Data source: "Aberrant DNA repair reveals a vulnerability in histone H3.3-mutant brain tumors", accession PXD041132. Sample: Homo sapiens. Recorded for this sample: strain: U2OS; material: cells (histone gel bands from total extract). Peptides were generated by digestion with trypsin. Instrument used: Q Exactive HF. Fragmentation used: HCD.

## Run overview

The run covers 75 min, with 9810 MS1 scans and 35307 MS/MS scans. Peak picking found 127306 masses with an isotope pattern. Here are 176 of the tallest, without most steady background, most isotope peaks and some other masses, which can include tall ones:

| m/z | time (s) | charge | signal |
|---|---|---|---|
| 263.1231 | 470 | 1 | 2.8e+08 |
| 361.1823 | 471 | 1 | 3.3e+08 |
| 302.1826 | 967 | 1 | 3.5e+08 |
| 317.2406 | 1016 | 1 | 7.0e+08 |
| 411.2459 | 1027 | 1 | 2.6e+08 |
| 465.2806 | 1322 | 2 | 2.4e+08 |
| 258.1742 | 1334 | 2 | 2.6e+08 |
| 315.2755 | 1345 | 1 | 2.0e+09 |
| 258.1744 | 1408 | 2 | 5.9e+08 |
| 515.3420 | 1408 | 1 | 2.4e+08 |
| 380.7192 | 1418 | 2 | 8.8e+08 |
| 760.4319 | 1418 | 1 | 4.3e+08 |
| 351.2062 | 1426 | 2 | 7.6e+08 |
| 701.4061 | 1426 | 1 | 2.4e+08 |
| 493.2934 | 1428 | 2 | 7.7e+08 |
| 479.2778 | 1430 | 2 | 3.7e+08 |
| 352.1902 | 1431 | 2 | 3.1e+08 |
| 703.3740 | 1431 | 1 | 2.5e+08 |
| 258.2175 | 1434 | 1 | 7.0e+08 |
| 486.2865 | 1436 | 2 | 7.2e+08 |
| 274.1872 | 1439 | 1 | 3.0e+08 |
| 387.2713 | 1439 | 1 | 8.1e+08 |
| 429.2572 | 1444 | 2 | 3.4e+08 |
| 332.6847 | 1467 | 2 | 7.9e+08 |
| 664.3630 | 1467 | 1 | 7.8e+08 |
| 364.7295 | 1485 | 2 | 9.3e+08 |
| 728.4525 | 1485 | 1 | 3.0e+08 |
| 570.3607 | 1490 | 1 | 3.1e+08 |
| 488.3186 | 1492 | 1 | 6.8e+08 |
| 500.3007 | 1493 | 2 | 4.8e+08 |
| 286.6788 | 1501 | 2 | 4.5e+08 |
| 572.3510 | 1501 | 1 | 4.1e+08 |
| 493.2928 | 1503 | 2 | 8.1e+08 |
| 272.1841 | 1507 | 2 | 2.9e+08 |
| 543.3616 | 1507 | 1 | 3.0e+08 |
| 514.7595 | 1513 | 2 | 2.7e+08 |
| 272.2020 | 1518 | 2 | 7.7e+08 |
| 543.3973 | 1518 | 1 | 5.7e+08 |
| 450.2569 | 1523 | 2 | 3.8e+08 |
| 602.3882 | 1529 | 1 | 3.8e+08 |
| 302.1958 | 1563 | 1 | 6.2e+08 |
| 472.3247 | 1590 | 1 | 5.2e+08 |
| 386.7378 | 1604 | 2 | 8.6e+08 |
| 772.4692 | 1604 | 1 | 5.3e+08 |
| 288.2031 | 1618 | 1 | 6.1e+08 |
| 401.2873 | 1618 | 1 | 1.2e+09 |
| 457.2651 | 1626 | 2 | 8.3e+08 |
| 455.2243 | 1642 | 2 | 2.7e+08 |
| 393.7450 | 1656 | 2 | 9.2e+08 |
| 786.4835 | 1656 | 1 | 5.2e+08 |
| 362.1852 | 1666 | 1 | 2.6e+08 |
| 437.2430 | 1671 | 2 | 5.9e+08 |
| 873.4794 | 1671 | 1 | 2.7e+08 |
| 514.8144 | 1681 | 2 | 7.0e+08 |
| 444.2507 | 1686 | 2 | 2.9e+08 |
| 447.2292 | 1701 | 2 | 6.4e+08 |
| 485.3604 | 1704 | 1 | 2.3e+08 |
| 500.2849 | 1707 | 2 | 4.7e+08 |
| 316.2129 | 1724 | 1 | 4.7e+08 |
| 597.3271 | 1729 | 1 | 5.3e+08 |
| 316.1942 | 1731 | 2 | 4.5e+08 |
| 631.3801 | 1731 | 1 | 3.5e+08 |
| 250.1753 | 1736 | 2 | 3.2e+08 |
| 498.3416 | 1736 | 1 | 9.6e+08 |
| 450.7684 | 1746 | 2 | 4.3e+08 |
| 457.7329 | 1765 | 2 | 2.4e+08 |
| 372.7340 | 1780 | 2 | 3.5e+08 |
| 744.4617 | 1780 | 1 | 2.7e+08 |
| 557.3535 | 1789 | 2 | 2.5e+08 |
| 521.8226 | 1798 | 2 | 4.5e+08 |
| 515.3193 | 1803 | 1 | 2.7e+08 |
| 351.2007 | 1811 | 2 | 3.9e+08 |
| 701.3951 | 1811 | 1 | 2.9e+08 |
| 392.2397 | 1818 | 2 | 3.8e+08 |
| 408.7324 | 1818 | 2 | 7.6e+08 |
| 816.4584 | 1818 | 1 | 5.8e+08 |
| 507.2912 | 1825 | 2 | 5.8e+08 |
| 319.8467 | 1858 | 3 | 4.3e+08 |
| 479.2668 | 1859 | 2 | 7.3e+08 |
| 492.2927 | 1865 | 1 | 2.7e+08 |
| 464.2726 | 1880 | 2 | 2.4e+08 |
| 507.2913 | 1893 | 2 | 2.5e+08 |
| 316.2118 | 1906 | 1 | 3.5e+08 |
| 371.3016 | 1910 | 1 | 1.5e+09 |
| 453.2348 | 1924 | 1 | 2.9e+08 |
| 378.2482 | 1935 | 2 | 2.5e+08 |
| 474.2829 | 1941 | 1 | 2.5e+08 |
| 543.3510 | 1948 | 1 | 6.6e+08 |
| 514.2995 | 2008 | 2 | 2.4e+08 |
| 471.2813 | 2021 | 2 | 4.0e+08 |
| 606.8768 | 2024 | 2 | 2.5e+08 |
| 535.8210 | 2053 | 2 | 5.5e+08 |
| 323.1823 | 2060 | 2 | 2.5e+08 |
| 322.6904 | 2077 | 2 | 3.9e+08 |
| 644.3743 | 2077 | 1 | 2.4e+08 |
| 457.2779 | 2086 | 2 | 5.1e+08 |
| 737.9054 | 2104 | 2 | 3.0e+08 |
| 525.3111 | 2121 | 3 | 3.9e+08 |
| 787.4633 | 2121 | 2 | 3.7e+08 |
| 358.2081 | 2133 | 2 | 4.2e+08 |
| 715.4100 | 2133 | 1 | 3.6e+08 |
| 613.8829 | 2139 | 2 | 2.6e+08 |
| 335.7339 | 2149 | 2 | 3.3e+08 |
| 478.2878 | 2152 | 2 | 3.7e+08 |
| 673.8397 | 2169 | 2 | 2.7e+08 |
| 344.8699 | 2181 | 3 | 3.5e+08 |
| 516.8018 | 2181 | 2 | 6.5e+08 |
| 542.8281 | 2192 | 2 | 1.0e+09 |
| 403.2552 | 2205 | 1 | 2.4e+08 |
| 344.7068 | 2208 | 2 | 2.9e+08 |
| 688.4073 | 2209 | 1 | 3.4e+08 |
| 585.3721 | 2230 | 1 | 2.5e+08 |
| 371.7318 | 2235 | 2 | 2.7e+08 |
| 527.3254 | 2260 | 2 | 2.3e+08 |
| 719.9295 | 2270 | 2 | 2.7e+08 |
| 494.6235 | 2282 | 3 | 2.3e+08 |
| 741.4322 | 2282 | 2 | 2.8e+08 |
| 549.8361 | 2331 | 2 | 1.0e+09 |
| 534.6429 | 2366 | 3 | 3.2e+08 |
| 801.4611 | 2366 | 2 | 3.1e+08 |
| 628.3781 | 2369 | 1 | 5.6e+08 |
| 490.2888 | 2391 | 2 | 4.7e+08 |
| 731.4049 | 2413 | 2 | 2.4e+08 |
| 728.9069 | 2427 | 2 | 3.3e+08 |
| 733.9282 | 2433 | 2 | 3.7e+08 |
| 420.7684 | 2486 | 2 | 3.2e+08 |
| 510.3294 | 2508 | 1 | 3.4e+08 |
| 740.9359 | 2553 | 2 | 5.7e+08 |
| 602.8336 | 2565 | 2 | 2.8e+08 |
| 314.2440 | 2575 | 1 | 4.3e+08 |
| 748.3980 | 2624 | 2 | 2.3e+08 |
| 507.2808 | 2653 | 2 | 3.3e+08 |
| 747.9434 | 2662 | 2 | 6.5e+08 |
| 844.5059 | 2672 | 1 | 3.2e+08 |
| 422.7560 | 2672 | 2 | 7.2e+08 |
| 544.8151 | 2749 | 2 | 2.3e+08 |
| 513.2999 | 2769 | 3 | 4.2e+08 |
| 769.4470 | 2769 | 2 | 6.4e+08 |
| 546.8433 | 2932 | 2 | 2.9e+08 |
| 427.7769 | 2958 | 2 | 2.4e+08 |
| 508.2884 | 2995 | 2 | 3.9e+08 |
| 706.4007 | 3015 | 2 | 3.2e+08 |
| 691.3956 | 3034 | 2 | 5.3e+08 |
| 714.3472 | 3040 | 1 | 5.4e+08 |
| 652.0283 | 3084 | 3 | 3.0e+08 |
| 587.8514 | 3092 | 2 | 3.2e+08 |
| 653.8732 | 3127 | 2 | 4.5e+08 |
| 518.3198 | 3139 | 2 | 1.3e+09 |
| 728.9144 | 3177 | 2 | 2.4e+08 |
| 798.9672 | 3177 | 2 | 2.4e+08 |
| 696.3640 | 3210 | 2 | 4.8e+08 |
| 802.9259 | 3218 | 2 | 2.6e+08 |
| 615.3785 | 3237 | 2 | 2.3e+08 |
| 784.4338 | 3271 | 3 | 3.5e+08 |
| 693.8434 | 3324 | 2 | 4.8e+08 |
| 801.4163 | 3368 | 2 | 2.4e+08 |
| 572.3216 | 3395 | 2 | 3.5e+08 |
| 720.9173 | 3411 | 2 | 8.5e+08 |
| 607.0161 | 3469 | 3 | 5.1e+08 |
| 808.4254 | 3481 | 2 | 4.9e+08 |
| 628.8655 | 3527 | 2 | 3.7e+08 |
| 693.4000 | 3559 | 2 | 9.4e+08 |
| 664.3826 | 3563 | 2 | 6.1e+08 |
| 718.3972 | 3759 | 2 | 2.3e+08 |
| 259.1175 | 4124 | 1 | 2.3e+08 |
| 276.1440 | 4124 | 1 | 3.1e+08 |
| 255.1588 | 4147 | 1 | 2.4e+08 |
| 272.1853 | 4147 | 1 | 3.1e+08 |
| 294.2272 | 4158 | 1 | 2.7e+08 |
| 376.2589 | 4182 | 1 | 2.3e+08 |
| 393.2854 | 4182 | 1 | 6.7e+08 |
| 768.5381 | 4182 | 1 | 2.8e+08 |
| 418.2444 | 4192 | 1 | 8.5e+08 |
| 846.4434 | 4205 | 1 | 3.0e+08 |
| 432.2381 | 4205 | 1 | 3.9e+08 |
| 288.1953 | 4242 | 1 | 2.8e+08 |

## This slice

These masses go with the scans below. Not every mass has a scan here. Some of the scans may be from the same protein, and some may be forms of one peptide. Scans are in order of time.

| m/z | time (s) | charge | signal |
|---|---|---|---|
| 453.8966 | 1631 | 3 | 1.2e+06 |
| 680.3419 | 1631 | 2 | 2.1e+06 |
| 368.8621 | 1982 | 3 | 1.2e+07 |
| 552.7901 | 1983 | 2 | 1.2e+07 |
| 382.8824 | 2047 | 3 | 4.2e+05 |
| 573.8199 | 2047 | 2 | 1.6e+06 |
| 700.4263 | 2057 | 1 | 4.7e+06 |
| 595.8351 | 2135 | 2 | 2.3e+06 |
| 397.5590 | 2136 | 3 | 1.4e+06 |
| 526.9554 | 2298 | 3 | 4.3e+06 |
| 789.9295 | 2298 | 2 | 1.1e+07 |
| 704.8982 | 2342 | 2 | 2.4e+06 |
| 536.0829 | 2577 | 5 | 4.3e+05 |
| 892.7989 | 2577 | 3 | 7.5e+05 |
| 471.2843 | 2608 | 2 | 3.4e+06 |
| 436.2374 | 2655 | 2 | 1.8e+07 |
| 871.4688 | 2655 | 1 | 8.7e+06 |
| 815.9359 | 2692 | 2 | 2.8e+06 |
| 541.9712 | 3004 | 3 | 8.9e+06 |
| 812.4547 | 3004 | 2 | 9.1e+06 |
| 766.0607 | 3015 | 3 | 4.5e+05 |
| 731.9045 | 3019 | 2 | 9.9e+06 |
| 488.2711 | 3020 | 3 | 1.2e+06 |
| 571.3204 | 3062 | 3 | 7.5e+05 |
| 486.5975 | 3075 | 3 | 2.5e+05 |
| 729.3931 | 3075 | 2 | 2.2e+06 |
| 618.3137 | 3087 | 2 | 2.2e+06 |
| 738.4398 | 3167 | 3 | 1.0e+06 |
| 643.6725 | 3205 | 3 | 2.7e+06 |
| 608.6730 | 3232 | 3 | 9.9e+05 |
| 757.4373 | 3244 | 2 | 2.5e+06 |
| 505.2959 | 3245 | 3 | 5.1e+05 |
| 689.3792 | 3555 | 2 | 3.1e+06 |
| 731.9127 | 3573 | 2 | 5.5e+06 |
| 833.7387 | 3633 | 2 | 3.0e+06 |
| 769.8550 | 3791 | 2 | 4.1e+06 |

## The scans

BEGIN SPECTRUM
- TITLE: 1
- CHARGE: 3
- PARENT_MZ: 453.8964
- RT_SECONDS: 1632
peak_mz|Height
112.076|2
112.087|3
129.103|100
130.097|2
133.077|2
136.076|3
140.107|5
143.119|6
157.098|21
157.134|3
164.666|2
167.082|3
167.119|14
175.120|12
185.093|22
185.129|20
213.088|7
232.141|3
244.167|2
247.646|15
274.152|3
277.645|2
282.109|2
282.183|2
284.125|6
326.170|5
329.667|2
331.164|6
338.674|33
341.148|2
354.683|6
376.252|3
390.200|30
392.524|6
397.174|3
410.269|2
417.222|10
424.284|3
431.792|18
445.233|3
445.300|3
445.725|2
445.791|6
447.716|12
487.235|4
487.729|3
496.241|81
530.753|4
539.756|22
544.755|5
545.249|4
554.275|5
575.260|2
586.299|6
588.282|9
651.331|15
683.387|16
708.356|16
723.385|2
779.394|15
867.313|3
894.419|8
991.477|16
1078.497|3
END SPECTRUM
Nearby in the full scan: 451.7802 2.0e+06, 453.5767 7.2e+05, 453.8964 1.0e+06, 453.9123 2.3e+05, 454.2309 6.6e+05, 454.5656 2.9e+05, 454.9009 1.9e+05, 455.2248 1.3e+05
First choice: K(+56.03)PSPDAGPHGQGR, probable, 85% or (+56.03)-KPSPDAGPHGQGR, unlikely, 5%
Source protein: Reticulocalbin-3 (RCN3, Q96D15)
Fragment annotation for the leading candidate: 175.120: y1; 232.141: y2; 417.222: y4; 554.275: y5; 277.645: y5^2; 651.331: y6; 326.170: y6^2; 708.356: y7; 354.683: y7^2; 779.394: y8; 390.200: y8^2; 894.419: y9; 447.716: y9^2; 991.477: y10; 496.241: y10^2; 331.164: y10^3; 1078.497: y11; 539.756: y11^2; 588.282: y12^2; 392.524: y12^3; 282.183: b2; 487.235: y10-18^2; 487.729: y10-17^2; 530.753: y11-18^2; 157.134: a1; 157.098: internal PS-28; 167.082: internal PS-18; 185.093: internal PS; 213.088: internal PD; 284.125: internal PDA; 341.148: internal PDAG; 397.174: internal PSPD; 575.260: internal PDAGPH; 112.087: imm. R-17

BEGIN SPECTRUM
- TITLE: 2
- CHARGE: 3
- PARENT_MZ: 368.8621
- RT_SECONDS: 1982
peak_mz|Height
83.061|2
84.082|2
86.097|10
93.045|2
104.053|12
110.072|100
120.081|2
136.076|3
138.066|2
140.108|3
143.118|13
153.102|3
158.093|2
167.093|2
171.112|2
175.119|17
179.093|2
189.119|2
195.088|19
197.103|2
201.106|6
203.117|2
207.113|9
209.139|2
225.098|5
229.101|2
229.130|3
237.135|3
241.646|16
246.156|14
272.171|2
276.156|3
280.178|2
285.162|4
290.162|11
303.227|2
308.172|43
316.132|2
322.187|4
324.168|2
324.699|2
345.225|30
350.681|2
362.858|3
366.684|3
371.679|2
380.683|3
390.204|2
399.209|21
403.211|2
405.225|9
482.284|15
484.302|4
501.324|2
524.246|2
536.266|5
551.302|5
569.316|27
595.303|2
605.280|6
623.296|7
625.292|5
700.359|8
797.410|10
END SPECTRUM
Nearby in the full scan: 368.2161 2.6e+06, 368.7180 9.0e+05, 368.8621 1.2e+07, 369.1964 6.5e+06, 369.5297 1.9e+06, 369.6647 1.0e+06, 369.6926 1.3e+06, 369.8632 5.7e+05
First choice: HGIPMSHVAR, confident, 99%
Source protein: Low molecular weight phosphotyrosine protein phosphatase (ACP1, P24666)
Fragment annotation: 175.119: y1; 246.156: y2; 345.225: y3; 482.284: y4; 241.646: y4^2; 569.316: y5; 285.162: y5^2; 700.359: y6; 350.681: y6^2; 797.410: y7; 399.209: y7^2; 195.088: b2; 308.172: b3; 405.225: b4; 203.117: b4^2; 536.266: b5; 623.296: b6; 380.683: b7^2; 158.093: y1-17; 229.130: y2-17; 551.302: y5-18; 276.156: y5-18^2; 390.204: y7-18^2; 290.162: b3-18; 371.679: b7-18^2; 167.093: a2; 280.178: a3; 595.303: a6; 362.858: p-18^3; 143.118: internal GI-28; 171.112: internal GI; 197.103: internal SH-28; 201.106: internal PM-28; 209.139: internal HV-28; 225.098: internal SH; 229.101: internal PM; 237.135: internal HV; 316.132: internal PMS; 324.168: internal SHV; 86.097: imm. L/I; 104.053: imm. M; 110.072: imm. H

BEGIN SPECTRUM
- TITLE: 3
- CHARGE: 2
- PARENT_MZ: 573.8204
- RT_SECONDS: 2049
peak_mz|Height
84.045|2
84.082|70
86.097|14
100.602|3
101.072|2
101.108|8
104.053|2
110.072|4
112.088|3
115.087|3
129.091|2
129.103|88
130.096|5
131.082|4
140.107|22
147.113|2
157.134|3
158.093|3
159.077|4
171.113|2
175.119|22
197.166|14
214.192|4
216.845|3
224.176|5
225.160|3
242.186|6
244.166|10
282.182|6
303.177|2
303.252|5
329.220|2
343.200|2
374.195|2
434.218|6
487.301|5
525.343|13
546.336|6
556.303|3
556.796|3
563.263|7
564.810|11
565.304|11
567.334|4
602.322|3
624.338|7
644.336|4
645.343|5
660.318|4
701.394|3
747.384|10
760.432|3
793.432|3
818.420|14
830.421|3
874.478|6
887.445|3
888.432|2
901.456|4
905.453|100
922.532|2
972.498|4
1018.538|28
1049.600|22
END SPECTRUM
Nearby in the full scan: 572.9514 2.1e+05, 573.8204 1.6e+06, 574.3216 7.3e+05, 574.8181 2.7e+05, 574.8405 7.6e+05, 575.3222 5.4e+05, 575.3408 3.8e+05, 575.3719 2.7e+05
First choice: KISAK(+56.03)EMQR, probable, 90%
Source protein: 45 kDa calcium-binding protein (SDF4, Q9BRK5)
Fragment annotation: 175.119: y1; 303.177: y2; 434.218: y3; 563.263: y4; 747.384: y5; 374.195: y5^2; 818.420: y6; 905.453: y7; 1018.538: y8; 242.186: b2; 329.220: b3; 158.093: y1-17; 887.445: y7-18; 888.432: y7-17; 224.176: b2-18; 225.160: b2-17; 101.108: a1; 214.192: a2; 564.810: p-18^2; 565.304: p-17^2; 131.082: internal SA-28; 159.077: internal SA; 343.200: internal SAK(+56.03); 84.045: imm. E-18; 84.082: imm. K-17; 86.097: imm. L/I; 101.072: imm. Q; 104.053: imm. M; 112.088: imm. R-17

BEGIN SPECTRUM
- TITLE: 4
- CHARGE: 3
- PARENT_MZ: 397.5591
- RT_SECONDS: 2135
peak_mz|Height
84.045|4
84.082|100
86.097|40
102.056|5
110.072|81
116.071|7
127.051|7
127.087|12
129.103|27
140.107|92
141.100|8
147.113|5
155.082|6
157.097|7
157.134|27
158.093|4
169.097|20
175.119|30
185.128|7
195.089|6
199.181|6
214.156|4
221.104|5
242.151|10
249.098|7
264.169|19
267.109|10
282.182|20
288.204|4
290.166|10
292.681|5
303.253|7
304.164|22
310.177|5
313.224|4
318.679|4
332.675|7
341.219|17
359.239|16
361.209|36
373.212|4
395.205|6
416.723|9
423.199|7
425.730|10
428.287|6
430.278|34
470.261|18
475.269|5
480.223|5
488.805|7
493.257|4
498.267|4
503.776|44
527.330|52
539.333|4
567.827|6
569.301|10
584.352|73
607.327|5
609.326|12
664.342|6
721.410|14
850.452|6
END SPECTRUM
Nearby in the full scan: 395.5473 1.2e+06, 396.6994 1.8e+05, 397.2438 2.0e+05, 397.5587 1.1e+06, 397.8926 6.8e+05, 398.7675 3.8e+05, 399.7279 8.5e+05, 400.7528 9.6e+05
First choice: (+56.03)-KGVEHGPAAIR, probable, 85%
Source protein: Arginase-2, mitochondrial (ARG2, P78540)
Fragment annotation: 175.119: y1; 288.204: y2; 359.239: y3; 430.278: y4; 527.330: y5; 264.169: y5^2; 584.352: y6; 292.681: y6^2; 721.410: y7; 361.209: y7^2; 850.452: y8; 425.730: y8^2; 475.269: y9^2; 503.776: y10^2; 185.128: b1; 242.151: b2; 341.219: b3; 470.261: b4; 607.327: b5; 304.164: b5^2; 664.342: b6; 332.675: b6^2; 416.723: b8^2; 158.093: y1-17; 157.134: a1; 214.156: a2; 313.224: a3; 127.087: internal GP-28; 129.103: internal GV-28; 155.082: internal GP; 157.097: internal GV; 169.097: internal PA; 195.089: internal HG; 249.098: internal EH-18; 267.109: internal EH; 423.199: internal GVEH; 84.045: imm. E-18; 84.082: imm. K-17; 86.097: imm. L/I; 102.056: imm. E; 110.072: imm. H

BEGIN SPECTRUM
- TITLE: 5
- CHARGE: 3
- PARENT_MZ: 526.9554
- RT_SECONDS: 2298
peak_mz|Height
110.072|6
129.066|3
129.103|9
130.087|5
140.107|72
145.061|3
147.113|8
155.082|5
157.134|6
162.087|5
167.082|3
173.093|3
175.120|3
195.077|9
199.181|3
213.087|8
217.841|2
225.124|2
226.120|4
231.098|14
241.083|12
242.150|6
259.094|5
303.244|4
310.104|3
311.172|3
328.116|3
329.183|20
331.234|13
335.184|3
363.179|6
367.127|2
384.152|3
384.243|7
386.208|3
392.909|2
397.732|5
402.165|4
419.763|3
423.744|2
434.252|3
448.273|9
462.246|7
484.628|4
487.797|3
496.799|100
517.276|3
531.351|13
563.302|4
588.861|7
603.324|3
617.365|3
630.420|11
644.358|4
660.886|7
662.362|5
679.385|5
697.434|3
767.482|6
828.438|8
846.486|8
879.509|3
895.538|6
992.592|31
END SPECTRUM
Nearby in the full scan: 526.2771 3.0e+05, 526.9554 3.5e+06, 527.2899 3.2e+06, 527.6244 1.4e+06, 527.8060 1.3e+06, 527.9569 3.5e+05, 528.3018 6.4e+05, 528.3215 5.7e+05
First choice: EESGK(+56.03)PGAHVTVK(+56.03)K, probable, 90%
Source protein: Heterogeneous nuclear ribonucleoproteins A2/B1 (HNRNPA2B1, P22626)
Fragment annotation: 147.113: y1; 331.234: y2; 531.351: y4; 630.420: y5; 767.482: y6; 384.243: y6^2; 419.763: y7^2; 895.538: y8; 448.273: y8^2; 992.592: y9; 496.799: y9^2; 588.861: y10^2; 617.365: y11^2; 660.886: y12^2; 259.094: b2; 129.103: y1-18; 130.087: y1-17; 487.797: y9-18^2; 241.083: b2-18; 328.116: b3-18; 231.098: a2; 129.066: internal GA; 145.061: internal SG; 155.082: internal PG; 226.120: internal PGA; 242.150: internal GK(+56.03); 311.172: internal SGK(+56.03)-18; 329.183: internal SGK(+56.03); 363.179: internal PGAH; 462.246: internal PGAHV; 110.072: imm. H

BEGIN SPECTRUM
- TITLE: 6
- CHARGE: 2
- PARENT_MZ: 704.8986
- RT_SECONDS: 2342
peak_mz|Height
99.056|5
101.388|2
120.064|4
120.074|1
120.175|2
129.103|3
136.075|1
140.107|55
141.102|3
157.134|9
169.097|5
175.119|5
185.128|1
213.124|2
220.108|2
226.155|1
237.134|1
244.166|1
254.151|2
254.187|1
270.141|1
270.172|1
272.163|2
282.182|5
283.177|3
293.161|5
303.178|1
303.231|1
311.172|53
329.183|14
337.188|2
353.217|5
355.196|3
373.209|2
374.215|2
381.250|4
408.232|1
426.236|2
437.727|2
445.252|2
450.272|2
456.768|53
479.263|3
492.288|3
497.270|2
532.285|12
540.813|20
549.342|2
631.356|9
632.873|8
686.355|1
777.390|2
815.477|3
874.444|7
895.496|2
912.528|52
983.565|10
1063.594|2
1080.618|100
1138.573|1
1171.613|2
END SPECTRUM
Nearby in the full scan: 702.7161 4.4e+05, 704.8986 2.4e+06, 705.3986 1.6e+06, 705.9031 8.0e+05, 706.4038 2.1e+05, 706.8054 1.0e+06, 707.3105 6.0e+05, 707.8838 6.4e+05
First choice: GSK(+56.03)PAPK(+56.03)VSAAQR, probable, 90%
Source protein: Heterochromatin protein 1-binding protein 3 (HP1BP3, Q5SSJ5)
Fragment annotation: 175.119: y1; 303.178: y2; 374.215: y3; 445.252: y4; 532.285: y5; 631.356: y6; 815.477: y7; 912.528: y8; 456.768: y8^2; 983.565: y9; 492.288: y9^2; 1080.618: y10; 540.813: y10^2; 632.873: y11^2; 329.183: b3; 426.236: b4; 497.270: b5; 895.496: y8-17; 1063.594: y10-17; 311.172: b3-18; 479.263: b5-18; 141.102: internal PA-28; 169.097: internal PA; 244.166: internal SK(+56.03)-28; 254.151: internal SK(+56.03)-18; 254.187: internal K(+56.03)P-28; 272.163: internal SK(+56.03); 282.182: internal K(+56.03)P; 353.217: internal K(+56.03)PA; 381.250: internal PK(+56.03)V; 450.272: internal K(+56.03)PAP; 549.342: internal PAPK(+56.03)V

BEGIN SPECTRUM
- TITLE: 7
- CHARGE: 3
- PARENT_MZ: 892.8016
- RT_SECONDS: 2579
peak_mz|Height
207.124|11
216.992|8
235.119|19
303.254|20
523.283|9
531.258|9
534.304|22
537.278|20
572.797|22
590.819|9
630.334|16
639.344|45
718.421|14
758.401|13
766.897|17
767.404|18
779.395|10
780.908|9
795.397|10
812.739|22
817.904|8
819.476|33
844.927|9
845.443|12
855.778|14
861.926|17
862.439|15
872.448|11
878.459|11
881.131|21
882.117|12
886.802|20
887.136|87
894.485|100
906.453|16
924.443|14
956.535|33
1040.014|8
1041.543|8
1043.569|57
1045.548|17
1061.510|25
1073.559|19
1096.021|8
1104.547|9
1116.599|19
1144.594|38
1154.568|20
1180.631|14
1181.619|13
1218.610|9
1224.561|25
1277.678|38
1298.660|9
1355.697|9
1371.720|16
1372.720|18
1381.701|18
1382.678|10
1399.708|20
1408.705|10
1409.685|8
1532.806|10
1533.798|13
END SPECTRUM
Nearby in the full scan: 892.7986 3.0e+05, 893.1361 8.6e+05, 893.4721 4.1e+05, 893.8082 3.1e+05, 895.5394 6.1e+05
First choice: EVYRHFGK(+56.03)APGTPHSHTK(+56.03)PYVR, probable, 90%
Source protein: Large ribosomal subunit protein eL18 (RPL18, Q07020)
Fragment annotation: 534.304: y4; 718.421: y5; 819.476: y6; 956.535: y7; 1043.569: y8; 1180.631: y9; 590.819: y9^2; 1277.678: y10; 639.344: y10^2; 1532.806: y13; 766.897: y13^2; 894.485: y15^2; 1073.559: b8; 537.278: b8^2; 1144.594: b9; 572.797: b9^2; 1298.660: b11; 1399.708: b12; 630.334: y10-18^2; 758.401: y13-17^2; 531.258: b4-17; 1381.701: b12-18; 1382.678: b12-17; 1116.599: a9; 1371.720: a12; 886.802: p-18^3; 887.136: p-17^3; 207.124: internal PH-28; 235.119: internal PH; 767.404: y13^2 iso1; 1372.720: a12 iso1; 1533.798: y13 iso1

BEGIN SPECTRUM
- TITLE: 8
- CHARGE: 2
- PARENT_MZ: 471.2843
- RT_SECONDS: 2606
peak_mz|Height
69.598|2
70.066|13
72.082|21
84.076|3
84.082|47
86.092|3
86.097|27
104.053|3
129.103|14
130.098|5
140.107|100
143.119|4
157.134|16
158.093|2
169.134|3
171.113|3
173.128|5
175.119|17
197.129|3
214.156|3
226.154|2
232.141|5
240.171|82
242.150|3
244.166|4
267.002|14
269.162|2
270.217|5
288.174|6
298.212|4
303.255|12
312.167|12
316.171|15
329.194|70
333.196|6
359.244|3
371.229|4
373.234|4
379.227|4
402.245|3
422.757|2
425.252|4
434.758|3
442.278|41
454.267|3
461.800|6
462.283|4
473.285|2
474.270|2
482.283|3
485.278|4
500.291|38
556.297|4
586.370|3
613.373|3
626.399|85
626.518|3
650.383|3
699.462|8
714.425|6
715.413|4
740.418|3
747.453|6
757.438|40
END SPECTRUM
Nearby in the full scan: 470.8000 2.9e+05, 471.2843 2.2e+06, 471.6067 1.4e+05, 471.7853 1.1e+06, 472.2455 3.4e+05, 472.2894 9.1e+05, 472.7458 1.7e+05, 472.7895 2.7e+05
First choice: K(+56.03)MK(+56.03)LPGR, probable, 85%
Source protein: Large ribosomal subunit protein eL18 (RPL18, Q07020)
Fragment annotation: 175.119: y1; 232.141: y2; 329.194: y3; 442.278: y4; 626.399: y5; 757.438: y6; 379.227: y6^2; 316.171: b2; 500.291: b3; 613.373: b4; 158.093: y1-17; 312.167: y3-17; 425.252: y4-17; 740.418: y6-17; 482.283: b3-18; 157.134: a1; 288.174: a2; 462.283: p-18^2; 270.217: internal K(+56.03)L-28; 298.212: internal K(+56.03)L; 70.066: imm. P; 86.097: imm. L/I; 104.053: imm. M

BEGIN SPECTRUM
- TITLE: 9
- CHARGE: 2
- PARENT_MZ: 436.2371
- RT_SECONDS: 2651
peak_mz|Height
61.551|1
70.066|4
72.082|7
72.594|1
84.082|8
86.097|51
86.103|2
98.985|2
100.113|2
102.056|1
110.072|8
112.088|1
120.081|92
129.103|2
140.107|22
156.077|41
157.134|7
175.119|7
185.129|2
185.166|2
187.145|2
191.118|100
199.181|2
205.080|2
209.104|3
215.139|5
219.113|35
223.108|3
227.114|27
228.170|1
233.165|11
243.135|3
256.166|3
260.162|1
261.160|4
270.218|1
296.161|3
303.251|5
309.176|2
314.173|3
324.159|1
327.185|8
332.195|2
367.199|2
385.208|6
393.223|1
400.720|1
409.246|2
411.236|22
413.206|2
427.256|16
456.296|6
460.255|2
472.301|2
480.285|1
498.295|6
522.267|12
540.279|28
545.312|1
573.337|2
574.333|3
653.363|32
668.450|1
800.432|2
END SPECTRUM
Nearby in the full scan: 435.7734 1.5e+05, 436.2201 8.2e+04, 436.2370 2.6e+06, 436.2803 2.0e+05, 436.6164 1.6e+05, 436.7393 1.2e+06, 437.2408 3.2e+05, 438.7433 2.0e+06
First choice: AFLEK(+56.03)AH, probable, 90%
Source protein: Low molecular weight phosphotyrosine protein phosphatase (ACP1, P24666)
Fragment annotation: 156.077: y1; 227.114: y2; 411.236: y3; 540.279: y4; 653.363: y5; 327.185: y5^2; 800.432: y6; 400.720: y6^2; 219.113: b2; 332.195: b3; 209.104: y2-18; 393.223: y3-18; 522.267: y4-18; 191.118: a2; 215.139: internal LE-28; 228.170: internal K(+56.03)A-28; 233.165: internal FL-28; 243.135: internal LE; 256.166: internal K(+56.03)A; 261.160: internal FL; 296.161: internal EK(+56.03)-18; 314.173: internal EK(+56.03); 367.199: internal EK(+56.03)A-18; 385.208: internal EK(+56.03)A; 409.246: internal LEK(+56.03)-18; 427.256: internal LEK(+56.03); 498.295: internal LEK(+56.03)A; 86.097: imm. L/I; 102.056: imm. E; 110.072: imm. H; 120.081: imm. F

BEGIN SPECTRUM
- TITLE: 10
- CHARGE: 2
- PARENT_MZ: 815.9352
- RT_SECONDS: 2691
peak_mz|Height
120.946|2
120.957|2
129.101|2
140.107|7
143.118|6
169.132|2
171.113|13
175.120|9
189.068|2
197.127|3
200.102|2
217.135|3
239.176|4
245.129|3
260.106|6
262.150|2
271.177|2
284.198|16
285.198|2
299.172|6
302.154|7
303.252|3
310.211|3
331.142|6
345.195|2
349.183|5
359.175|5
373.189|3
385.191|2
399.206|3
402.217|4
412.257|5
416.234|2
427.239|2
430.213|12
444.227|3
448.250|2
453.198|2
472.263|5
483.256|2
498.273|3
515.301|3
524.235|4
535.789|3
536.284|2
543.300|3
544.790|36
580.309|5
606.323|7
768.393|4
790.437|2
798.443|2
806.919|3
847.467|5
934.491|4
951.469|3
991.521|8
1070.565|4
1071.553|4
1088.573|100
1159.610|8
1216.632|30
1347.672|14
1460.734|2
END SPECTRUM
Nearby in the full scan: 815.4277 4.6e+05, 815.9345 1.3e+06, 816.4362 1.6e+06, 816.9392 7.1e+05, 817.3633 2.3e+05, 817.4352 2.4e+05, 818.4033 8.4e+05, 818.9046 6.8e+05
First choice: AVIMGAPGSGK(+56.03)GTVSSR, probable, 90%
Source protein: GTP:AMP phosphotransferase AK3, mitochondrial (AK3, Q9UIJ7)
Fragment annotation: 175.120: y1; 262.150: y2; 349.183: y3; 448.250: y4; 606.323: y6; 790.437: y7; 847.467: y8; 934.491: y9; 991.521: y10; 1088.573: y11; 544.790: y11^2; 1159.610: y12; 580.309: y12^2; 1216.632: y13; 1347.672: y14; 171.113: b2; 284.198: b3; 472.263: b5; 543.300: b6; 1070.565: y11-18; 1071.553: y11-17; 535.789: y11-18^2; 143.118: a2; 515.301: a6; 260.106: internal MGA; 299.172: internal GK(+56.03)G; 302.154: internal IMG; 373.189: internal IMGA; 483.256: internal PGSGK(+56.03)

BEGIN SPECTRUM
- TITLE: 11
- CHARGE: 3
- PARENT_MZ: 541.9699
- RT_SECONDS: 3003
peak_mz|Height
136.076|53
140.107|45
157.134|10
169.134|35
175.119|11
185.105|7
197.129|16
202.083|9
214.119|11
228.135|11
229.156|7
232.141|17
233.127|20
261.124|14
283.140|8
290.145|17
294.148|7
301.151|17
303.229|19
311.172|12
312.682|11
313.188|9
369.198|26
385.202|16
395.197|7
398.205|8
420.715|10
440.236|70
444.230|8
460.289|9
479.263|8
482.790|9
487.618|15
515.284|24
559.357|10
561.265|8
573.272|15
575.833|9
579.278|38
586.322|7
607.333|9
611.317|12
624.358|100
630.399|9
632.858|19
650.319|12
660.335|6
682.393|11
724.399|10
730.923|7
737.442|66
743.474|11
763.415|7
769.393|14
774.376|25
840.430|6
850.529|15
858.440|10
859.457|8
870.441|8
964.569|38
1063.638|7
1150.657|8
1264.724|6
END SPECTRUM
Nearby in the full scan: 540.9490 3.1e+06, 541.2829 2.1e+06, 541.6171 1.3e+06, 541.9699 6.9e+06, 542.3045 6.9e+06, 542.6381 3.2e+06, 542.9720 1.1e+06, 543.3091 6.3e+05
First choice: YPVNSVNILK(+56.03)AHGR, probable, 90%
Source protein: T-complex protein 1 subunit alpha (TCP1, P17987)
Fragment annotation: 175.119: y1; 232.141: y2; 369.198: y3; 185.105: y3^2; 440.236: y4; 624.358: y5; 312.682: y5^2; 737.442: y6; 850.529: y7; 964.569: y8; 482.790: y8^2; 1063.638: y9; 1150.657: y10; 575.833: y10^2; 1264.724: y11; 632.858: y11^2; 682.393: y12^2; 730.923: y13^2; 487.618: y13^3; 261.124: b2; 561.265: b5; 660.335: b6; 774.376: b7; 607.333: y5-17; 870.441: b8-17; 233.127: a2; 169.134: internal PV-28; 197.129: internal PV; 202.083: internal NS; 214.119: internal VN; 228.135: internal NI; 283.140: internal VNS-18; 301.151: internal VNS; 311.172: internal PVN; 398.205: internal PVNS; 611.317: internal PVNSVN; 136.076: imm. Y

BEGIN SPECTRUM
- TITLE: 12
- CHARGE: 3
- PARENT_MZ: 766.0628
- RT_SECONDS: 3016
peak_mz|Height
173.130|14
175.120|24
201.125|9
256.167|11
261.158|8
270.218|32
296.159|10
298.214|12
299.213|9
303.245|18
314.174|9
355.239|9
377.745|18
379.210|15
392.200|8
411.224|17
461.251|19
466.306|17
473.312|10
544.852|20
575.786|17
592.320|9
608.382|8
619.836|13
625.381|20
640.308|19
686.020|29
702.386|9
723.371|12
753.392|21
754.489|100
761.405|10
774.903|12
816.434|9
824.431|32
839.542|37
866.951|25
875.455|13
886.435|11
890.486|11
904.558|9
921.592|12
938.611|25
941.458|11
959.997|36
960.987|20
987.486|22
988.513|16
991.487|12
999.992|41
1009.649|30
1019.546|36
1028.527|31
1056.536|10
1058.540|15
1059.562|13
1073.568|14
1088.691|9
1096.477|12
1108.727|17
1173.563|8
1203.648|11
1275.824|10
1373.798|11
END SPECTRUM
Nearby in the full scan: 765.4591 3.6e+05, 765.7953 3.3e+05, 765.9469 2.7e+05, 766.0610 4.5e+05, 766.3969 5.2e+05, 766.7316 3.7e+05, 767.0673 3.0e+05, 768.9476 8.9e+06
First choice: K(+56.03)LNIARNEQDAYAINSYTR, likely, 80% or (+56.03)-KLNIARNEQDAYAINSYTR, unlikely, 10%
Source protein: Acetyl-CoA acetyltransferase, mitochondrial (ACAT1, P24752)
Fragment annotation for the leading candidate: 175.120: y1; 640.308: y5; 753.392: y6; 824.431: y7; 987.486: y8; 1058.540: y9; 1173.563: y10; 886.435: y15^2; 999.992: y17^2; 1056.536: y18^2; 298.214: b2; 619.836: b10^2; 991.487: y17-17^2; 270.218: a2

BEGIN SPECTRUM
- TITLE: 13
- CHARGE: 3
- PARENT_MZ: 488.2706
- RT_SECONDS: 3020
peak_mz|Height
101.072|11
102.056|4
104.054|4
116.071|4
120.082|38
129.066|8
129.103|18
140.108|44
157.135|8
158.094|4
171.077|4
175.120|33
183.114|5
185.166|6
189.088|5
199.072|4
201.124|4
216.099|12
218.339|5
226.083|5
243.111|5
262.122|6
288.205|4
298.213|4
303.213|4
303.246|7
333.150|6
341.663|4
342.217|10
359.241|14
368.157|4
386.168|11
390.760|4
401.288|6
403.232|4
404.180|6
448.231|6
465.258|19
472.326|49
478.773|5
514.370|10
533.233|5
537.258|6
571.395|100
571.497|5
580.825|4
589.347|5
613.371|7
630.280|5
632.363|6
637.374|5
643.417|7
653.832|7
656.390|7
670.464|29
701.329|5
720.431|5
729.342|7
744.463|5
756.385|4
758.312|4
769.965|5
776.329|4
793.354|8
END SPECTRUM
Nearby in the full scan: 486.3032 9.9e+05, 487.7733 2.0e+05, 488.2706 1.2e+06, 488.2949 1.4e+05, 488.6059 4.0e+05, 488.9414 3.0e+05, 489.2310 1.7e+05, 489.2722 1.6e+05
First choice: TNSTFNQVVLK(+56.03)R, probable, 90%
Source protein: Large ribosomal subunit protein eL18 (RPL18, Q07020)
Fragment annotation: 175.120: y1; 359.241: y2; 472.326: y3; 571.395: y4; 670.464: y5; 216.099: b2; 404.180: b4; 793.354: b7; 158.094: y1-17; 342.217: y2-17; 199.072: b2-17; 386.168: b4-18; 533.233: b5-18; 776.329: b7-17; 171.077: internal ST-18; 189.088: internal ST; 243.111: internal NQ; 262.122: internal FN; 298.213: internal LK(+56.03); 101.072: imm. Q; 120.082: imm. F

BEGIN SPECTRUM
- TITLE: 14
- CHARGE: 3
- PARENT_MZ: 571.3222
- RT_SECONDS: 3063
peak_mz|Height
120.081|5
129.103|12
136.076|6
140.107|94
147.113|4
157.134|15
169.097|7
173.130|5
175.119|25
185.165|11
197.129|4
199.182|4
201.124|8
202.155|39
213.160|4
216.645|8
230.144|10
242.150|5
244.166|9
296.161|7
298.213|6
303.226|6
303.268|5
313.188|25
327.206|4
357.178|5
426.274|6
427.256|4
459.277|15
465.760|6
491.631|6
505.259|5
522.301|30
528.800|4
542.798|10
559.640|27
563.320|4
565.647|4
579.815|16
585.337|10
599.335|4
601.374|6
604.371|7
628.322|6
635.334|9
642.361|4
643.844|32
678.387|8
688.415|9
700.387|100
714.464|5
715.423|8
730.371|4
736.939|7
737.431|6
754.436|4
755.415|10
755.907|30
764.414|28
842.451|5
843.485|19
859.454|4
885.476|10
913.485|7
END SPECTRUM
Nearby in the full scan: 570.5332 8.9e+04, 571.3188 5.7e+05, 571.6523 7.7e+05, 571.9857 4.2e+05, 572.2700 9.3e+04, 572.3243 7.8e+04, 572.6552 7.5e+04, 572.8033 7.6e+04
First choice: K(+56.03)QLQDIATLADQRR, probable, 85%
Source protein: Importin-7 (IPO7, O95373)
Fragment annotation: 175.119: y1; 459.277: y3; 230.144: y3^2; 465.760: y8^2; 522.301: y9^2; 579.815: y10^2; 643.844: y11^2; 700.387: y12^2; 764.414: y13^2; 313.188: b2; 426.274: b3; 628.322: y5-17; 842.451: y7-17; 913.485: y8-17; 635.334: y11-17^2; 755.415: y13-18^2; 755.907: y13-17^2; 296.161: b2-17; 157.134: a1; 565.647: p-17^3; 242.150: internal QL; 357.178: internal LQD

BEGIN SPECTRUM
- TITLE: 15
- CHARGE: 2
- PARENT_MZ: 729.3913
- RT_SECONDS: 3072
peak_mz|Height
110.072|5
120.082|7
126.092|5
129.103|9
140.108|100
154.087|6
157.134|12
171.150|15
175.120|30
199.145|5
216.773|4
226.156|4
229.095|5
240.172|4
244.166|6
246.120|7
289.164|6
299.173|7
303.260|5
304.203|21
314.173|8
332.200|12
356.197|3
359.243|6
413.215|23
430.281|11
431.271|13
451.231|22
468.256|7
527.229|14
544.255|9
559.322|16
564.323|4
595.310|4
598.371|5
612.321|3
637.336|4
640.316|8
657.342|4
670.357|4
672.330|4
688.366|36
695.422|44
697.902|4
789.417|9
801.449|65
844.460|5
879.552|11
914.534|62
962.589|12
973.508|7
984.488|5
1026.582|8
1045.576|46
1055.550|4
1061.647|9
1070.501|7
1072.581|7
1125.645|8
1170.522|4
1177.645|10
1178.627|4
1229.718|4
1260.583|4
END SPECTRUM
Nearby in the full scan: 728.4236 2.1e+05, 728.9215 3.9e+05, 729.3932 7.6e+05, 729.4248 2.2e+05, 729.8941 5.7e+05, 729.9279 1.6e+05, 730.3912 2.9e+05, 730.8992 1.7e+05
First choice: GGNK(+56.03)MIIEEAK(+56.03)R, probable, 90%
Source protein: T-complex protein 1 subunit epsilon (CCT5, P48643)
Fragment annotation: 175.120: y1; 359.243: y2; 430.281: y3; 559.322: y4; 688.366: y5; 801.449: y6; 914.534: y7; 1045.576: y8; 229.095: b3; 413.215: b4; 544.255: b5; 657.342: b6; 670.357: y5-18; 527.229: b5-17; 640.316: b6-17; 299.173: internal NK(+56.03); 356.197: internal GNK(+56.03)

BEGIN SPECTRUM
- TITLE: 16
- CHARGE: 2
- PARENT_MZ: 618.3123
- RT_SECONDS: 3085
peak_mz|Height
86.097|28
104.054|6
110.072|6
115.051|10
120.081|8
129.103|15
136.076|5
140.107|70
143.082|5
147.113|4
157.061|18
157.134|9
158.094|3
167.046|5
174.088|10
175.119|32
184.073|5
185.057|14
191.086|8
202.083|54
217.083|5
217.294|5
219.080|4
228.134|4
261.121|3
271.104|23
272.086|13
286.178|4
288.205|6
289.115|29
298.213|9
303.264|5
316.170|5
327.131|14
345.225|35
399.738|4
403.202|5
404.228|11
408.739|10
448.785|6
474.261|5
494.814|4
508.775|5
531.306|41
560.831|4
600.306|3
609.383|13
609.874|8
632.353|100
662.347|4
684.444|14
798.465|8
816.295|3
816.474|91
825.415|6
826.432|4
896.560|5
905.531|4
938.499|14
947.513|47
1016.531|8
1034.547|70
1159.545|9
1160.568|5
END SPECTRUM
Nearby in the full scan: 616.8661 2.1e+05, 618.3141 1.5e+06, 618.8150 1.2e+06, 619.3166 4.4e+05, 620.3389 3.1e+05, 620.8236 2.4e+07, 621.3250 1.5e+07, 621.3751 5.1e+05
First choice: SNSMK(+56.03)TWGLR, probable, 90%
Source protein: Transmembrane protein 43 (TMEM43, Q9BTV4)
Fragment annotation: 175.119: y1; 288.205: y2; 345.225: y3; 531.306: y4; 632.353: y5; 816.474: y6; 408.739: y6^2; 947.513: y7; 474.261: y7^2; 1034.547: y8; 202.083: b2; 289.115: b3; 158.094: y1-17; 798.465: y6-18; 399.738: y6-18^2; 1016.531: y8-18; 508.775: y8-18^2; 184.073: b2-18; 185.057: b2-17; 271.104: b3-18; 272.086: b3-17; 174.088: a2; 261.121: a3; 191.086: internal SM-28; 219.080: internal SM; 286.178: internal K(+56.03)T; 316.170: internal MK(+56.03); 403.202: internal SMK(+56.03); 86.097: imm. L/I; 104.054: imm. M

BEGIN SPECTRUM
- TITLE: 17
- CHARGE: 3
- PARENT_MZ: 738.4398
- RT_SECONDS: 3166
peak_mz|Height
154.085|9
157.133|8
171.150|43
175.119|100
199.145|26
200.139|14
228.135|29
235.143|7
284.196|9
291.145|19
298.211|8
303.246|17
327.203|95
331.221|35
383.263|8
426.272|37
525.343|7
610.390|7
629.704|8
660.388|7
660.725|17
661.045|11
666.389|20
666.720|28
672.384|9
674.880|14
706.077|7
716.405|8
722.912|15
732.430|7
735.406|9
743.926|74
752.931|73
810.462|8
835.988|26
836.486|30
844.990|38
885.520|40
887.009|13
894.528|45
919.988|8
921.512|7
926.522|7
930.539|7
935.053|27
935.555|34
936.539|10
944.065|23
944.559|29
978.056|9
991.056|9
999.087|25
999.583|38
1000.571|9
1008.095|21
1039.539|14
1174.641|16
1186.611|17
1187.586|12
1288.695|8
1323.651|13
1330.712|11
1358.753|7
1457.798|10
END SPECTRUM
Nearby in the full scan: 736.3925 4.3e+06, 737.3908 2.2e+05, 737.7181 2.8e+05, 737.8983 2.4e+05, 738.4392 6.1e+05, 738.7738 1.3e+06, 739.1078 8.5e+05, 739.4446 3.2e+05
First choice: VVQVVK(+56.03)PHTPLIRFPDRR, possible, 40%
Source protein: Alpha-ketoglutarate dehydrogenase component 4 (KGD4, P82909), if the peptide is right
Fragment annotation: 175.119: y1; 331.221: y2; 752.931: y12^2; 844.990: y13^2; 894.528: y14^2; 944.065: y15^2; 1008.095: y16^2; 199.145: b2; 327.203: b3; 426.272: b4; 525.343: b5; 743.926: y12-18^2; 835.988: y13-18^2; 836.486: y13-17^2; 885.520: y14-18^2; 935.053: y15-18^2; 935.555: y15-17^2; 999.087: y16-18^2; 999.583: y16-17^2; 171.150: a2; 200.139: internal VQ-28; 228.135: internal VQ; 284.196: internal VK(+56.03); 383.263: internal VVK(+56.03); 944.559: y15^2 iso1

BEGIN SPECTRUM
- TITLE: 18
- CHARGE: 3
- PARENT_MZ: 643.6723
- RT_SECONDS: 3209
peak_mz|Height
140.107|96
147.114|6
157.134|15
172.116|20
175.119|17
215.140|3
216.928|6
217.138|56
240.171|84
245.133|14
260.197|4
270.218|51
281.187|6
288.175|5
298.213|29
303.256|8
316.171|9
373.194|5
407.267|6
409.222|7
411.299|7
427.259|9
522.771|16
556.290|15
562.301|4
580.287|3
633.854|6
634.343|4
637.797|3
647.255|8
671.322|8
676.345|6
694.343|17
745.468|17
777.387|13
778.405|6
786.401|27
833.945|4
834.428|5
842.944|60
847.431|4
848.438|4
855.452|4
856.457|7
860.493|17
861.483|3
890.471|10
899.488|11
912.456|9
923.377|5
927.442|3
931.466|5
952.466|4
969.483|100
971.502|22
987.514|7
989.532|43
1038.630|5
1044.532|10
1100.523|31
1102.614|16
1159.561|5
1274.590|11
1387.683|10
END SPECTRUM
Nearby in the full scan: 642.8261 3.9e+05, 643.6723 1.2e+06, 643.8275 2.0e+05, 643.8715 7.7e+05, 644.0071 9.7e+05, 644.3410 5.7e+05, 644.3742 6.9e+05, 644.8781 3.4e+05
First choice: MILK(+56.03)IDDIRKPGESEE, probable, 90%
Source protein: T-complex protein 1 subunit epsilon (CCT5, P48643)
Fragment annotation: 647.255: y6; 1044.532: y9; 522.771: y9^2; 1159.561: y10; 580.287: y10^2; 1274.590: y11; 637.797: y11^2; 1387.683: y12; 694.343: y12^2; 786.401: y13^2; 842.944: y14^2; 562.301: y14^3; 899.488: y15^2; 245.133: b2; 833.945: y14-18^2; 834.428: y14-17^2; 890.471: y15-18^2; 217.138: a2; 411.299: internal ILK(+56.03)

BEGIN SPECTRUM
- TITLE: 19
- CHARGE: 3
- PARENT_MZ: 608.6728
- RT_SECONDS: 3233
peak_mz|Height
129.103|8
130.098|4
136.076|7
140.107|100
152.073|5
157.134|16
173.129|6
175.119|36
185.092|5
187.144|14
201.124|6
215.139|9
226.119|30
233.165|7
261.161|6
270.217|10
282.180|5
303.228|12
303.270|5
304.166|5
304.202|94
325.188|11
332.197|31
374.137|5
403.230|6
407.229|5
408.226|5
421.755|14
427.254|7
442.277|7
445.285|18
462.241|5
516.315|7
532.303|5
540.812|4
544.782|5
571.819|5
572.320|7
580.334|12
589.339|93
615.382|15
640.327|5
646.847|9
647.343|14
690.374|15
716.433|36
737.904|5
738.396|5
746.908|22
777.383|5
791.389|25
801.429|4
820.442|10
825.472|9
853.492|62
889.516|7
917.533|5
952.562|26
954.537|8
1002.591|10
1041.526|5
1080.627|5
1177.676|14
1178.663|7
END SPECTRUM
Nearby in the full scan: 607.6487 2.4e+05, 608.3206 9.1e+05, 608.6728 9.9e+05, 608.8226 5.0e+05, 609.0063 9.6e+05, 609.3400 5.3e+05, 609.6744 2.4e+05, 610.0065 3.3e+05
First choice: K(+56.03)FLSDPQVHTVLVER, probable, 85%
Source protein: Cytoplasmic dynein 1 heavy chain 1 (DYNC1H1, Q14204)
Fragment annotation: 175.119: y1; 304.166: y2; 403.230: y3; 516.315: y4; 615.382: y5; 716.433: y6; 853.492: y7; 427.254: y7^2; 952.562: y8; 1080.627: y9; 540.812: y9^2; 1177.676: y10; 589.339: y10^2; 646.847: y11^2; 690.374: y12^2; 746.908: y13^2; 820.442: y14^2; 332.197: b2; 445.285: b3; 647.343: b5; 580.334: y10-18^2; 737.904: y13-18^2; 738.396: y13-17^2; 157.134: a1; 304.202: a2; 173.129: internal LS-28; 201.124: internal LS; 226.119: internal PQ; 233.165: internal FL-28; 261.161: internal FL; 325.188: internal PQV

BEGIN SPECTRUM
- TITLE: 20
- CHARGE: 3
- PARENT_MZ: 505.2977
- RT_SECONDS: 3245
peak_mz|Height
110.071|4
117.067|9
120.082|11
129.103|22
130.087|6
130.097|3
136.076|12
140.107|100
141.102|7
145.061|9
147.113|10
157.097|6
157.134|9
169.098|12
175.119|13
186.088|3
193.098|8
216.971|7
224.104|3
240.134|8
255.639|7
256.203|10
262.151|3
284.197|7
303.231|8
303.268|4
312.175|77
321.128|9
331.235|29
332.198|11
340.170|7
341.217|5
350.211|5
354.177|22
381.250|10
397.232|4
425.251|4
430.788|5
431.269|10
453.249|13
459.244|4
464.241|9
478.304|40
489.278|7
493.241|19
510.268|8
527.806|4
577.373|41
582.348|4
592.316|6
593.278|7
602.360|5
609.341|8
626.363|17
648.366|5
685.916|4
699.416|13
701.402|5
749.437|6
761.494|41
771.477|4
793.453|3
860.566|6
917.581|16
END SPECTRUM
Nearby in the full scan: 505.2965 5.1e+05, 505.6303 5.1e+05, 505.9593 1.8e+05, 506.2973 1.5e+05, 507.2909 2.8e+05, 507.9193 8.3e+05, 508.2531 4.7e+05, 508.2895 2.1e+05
First choice: GSPAANVGVK(+56.03)VFK(+56.03)K, probable, 90%
Source protein: Transthyretin (TTR, O46375, Bos taurus), a common contaminant
Fragment annotation: 147.113: y1; 331.235: y2; 478.304: y3; 577.373: y4; 761.494: y5; 381.250: y5^2; 860.566: y6; 430.788: y6^2; 917.581: y7; 145.061: b2; 129.103: y1-18; 130.087: y1-17; 224.104: b3-18; 117.067: a2; 240.134: internal PAA; 341.217: internal GVK(+56.03); 354.177: internal PAAN; 431.269: internal K(+56.03)VF; 453.249: internal PAANV; 510.268: internal PAANVG; 120.082: imm. F

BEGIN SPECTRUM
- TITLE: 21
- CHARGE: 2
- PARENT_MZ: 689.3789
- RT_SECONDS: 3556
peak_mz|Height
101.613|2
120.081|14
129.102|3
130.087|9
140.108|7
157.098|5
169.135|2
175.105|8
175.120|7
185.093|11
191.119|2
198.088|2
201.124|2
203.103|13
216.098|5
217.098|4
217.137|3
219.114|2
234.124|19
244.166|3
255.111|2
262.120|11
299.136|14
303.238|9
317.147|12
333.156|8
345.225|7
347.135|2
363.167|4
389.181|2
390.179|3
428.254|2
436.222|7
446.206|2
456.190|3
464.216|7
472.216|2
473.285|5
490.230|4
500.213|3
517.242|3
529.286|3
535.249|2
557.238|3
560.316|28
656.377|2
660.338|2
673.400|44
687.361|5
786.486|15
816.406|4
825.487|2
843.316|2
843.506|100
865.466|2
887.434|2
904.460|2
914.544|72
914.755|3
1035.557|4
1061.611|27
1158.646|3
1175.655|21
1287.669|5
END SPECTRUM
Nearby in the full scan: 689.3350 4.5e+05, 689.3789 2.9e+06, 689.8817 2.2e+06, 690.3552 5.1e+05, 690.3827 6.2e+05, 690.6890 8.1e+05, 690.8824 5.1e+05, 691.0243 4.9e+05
First choice: TTNFAGILSQGLR, confident, 99%
Source protein: Poly [ADP-ribose] polymerase 1 (PARP1, P09874)
Fragment annotation: 175.120: y1; 345.225: y3; 473.285: y4; 560.316: y5; 673.400: y6; 786.486: y7; 843.506: y8; 914.544: y9; 1061.611: y10; 1175.655: y11; 203.103: b2; 317.147: b3; 464.216: b4; 535.249: b5; 656.377: y6-17; 185.093: b2-18; 299.136: b3-18; 446.206: b4-18; 517.242: b5-18; 436.222: a4; 191.119: internal FA-28; 198.088: internal TN-18; 201.124: internal LS; 216.098: internal TN; 219.114: internal FA; 234.124: internal NF-28; 262.120: internal NF; 333.156: internal NFA; 363.167: internal TNF; 390.179: internal NFAG; 120.081: imm. F

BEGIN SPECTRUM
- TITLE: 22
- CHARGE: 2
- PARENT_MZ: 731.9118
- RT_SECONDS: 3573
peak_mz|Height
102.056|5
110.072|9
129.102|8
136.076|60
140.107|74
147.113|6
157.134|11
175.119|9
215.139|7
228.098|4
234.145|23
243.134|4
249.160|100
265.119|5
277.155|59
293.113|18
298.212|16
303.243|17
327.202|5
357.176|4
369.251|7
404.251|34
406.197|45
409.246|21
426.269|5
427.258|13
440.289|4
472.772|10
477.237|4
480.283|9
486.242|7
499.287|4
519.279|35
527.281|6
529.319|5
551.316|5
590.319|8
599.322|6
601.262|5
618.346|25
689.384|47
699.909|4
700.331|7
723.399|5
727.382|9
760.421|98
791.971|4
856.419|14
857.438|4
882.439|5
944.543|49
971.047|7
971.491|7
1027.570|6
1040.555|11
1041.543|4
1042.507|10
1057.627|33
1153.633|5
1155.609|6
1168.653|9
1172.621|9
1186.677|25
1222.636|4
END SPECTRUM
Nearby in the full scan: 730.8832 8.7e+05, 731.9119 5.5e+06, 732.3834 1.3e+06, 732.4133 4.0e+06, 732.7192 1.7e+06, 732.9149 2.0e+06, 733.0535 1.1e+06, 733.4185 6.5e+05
First choice: LYELK(+56.03)AAVDGLSK, probable, 90%
Source protein: Aminoacyl tRNA synthase complex-interacting multifunctional protein 2 (AIMP2, Q13155)
Fragment annotation: 147.113: y1; 234.145: y2; 404.251: y4; 618.346: y6; 689.384: y7; 760.421: y8; 1057.627: y10; 529.319: y10^2; 1186.677: y11; 277.155: b2; 406.197: b3; 519.279: b4; 944.543: b8; 472.772: b8^2; 129.102: y1-18; 1168.653: y11-18; 249.160: a2; 723.399: p-17^2; 215.139: internal EL-28; 243.134: internal EL; 265.119: internal YE-28; 293.113: internal YE; 298.212: internal LK(+56.03); 327.202: internal K(+56.03)AA; 357.176: internal AAVD; 369.251: internal LK(+56.03)A; 409.246: internal ELK(+56.03)-18; 426.269: internal K(+56.03)AAV; 427.258: internal ELK(+56.03); 440.289: internal LK(+56.03)AA; 590.319: internal YELK(+56.03); 102.056: imm. E; 136.076: imm. Y

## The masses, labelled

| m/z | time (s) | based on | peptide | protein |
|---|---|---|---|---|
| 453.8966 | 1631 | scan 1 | K(+56.03)PSPDAGPHGQGR (site uncertain) | RCN3 |
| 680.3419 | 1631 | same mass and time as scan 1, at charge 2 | K(+56.03)PSPDAGPHGQGR (site uncertain) | RCN3 |
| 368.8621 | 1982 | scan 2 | HGIPMSHVAR | ACP1 |
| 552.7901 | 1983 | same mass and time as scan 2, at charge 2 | HGIPMSHVAR | ACP1 |
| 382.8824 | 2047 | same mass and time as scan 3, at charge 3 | KISAK(+56.03)EMQR | SDF4 |
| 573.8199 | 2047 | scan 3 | KISAK(+56.03)EMQR | SDF4 |
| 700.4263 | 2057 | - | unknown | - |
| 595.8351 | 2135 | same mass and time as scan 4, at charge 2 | (+56.03)-KGVEHGPAAIR | ARG2 |
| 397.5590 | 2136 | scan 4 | (+56.03)-KGVEHGPAAIR | ARG2 |
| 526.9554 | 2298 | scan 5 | EESGK(+56.03)PGAHVTVK(+56.03)K | HNRNPA2B1 |
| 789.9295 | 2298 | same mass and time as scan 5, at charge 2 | EESGK(+56.03)PGAHVTVK(+56.03)K | HNRNPA2B1 |
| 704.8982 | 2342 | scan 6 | GSK(+56.03)PAPK(+56.03)VSAAQR | HP1BP3 |
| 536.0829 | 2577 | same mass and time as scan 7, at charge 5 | EVYRHFGK(+56.03)APGTPHSHTK(+56.03)PYVR | RPL18 |
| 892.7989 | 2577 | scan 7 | EVYRHFGK(+56.03)APGTPHSHTK(+56.03)PYVR | RPL18 |
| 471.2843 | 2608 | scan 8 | K(+56.03)MK(+56.03)LPGR | RPL18 |
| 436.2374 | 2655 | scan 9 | AFLEK(+56.03)AH | ACP1 |
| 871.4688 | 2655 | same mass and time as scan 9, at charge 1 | AFLEK(+56.03)AH | ACP1 |
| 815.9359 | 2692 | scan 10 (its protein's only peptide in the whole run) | AVIMGAPGSGK(+56.03)GTVSSR | AK3 (rests on one peptide) |
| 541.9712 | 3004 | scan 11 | YPVNSVNILK(+56.03)AHGR | TCP1 |
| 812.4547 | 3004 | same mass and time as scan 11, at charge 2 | YPVNSVNILK(+56.03)AHGR | TCP1 |
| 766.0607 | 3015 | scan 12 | K(+56.03)LNIARNEQDAYAINSYTR (site uncertain) | ACAT1 |
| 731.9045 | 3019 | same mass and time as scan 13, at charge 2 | TNSTFNQVVLK(+56.03)R | RPL18 |
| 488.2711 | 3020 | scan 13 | TNSTFNQVVLK(+56.03)R | RPL18 |
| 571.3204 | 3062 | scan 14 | K(+56.03)QLQDIATLADQRR | IPO7 |
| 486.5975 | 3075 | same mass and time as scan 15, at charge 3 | GGNK(+56.03)MIIEEAK(+56.03)R | CCT5 |
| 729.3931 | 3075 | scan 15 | GGNK(+56.03)MIIEEAK(+56.03)R | CCT5 |
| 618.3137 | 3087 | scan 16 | SNSMK(+56.03)TWGLR | TMEM43 |
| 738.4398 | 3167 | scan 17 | VVQVVK(+56.03)PHTPLIRFPDRR (only a guess) | KGD4, if the peptide is right |
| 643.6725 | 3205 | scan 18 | MILK(+56.03)IDDIRKPGESEE | CCT5 |
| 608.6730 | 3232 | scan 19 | K(+56.03)FLSDPQVHTVLVER | DYNC1H1 |
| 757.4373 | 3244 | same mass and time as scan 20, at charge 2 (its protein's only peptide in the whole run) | GSPAANVGVK(+56.03)VFK(+56.03)K | TTR of Bos taurus, a contaminant (rests on one peptide) |
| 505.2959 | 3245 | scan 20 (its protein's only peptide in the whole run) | GSPAANVGVK(+56.03)VFK(+56.03)K | TTR of Bos taurus, a contaminant (rests on one peptide) |
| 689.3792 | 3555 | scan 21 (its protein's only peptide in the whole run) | TTNFAGILSQGLR | PARP1 (rests on one peptide) |
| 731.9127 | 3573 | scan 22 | LYELK(+56.03)AAVDGLSK | AIMP2 |
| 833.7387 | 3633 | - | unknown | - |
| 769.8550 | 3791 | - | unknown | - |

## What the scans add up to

- Scans 2 and 9: 2 peptides of Low molecular weight phosphotyrosine protein phosphatase (ACP1, P24666). These scans cover residues 67-76 and 152-158 of its 158 residues.
- Scans 7, 8 and 13: 3 peptides of Large ribosomal subunit protein eL18 (RPL18, Q07020). These scans cover residues 39-50, 69-75 and 147-168 of its 188 residues.
- Scans 15 and 18: 2 peptides of T-complex protein 1 subunit epsilon (CCT5, P48643). These scans cover residues 389-400 and 526-541 of its 541 residues.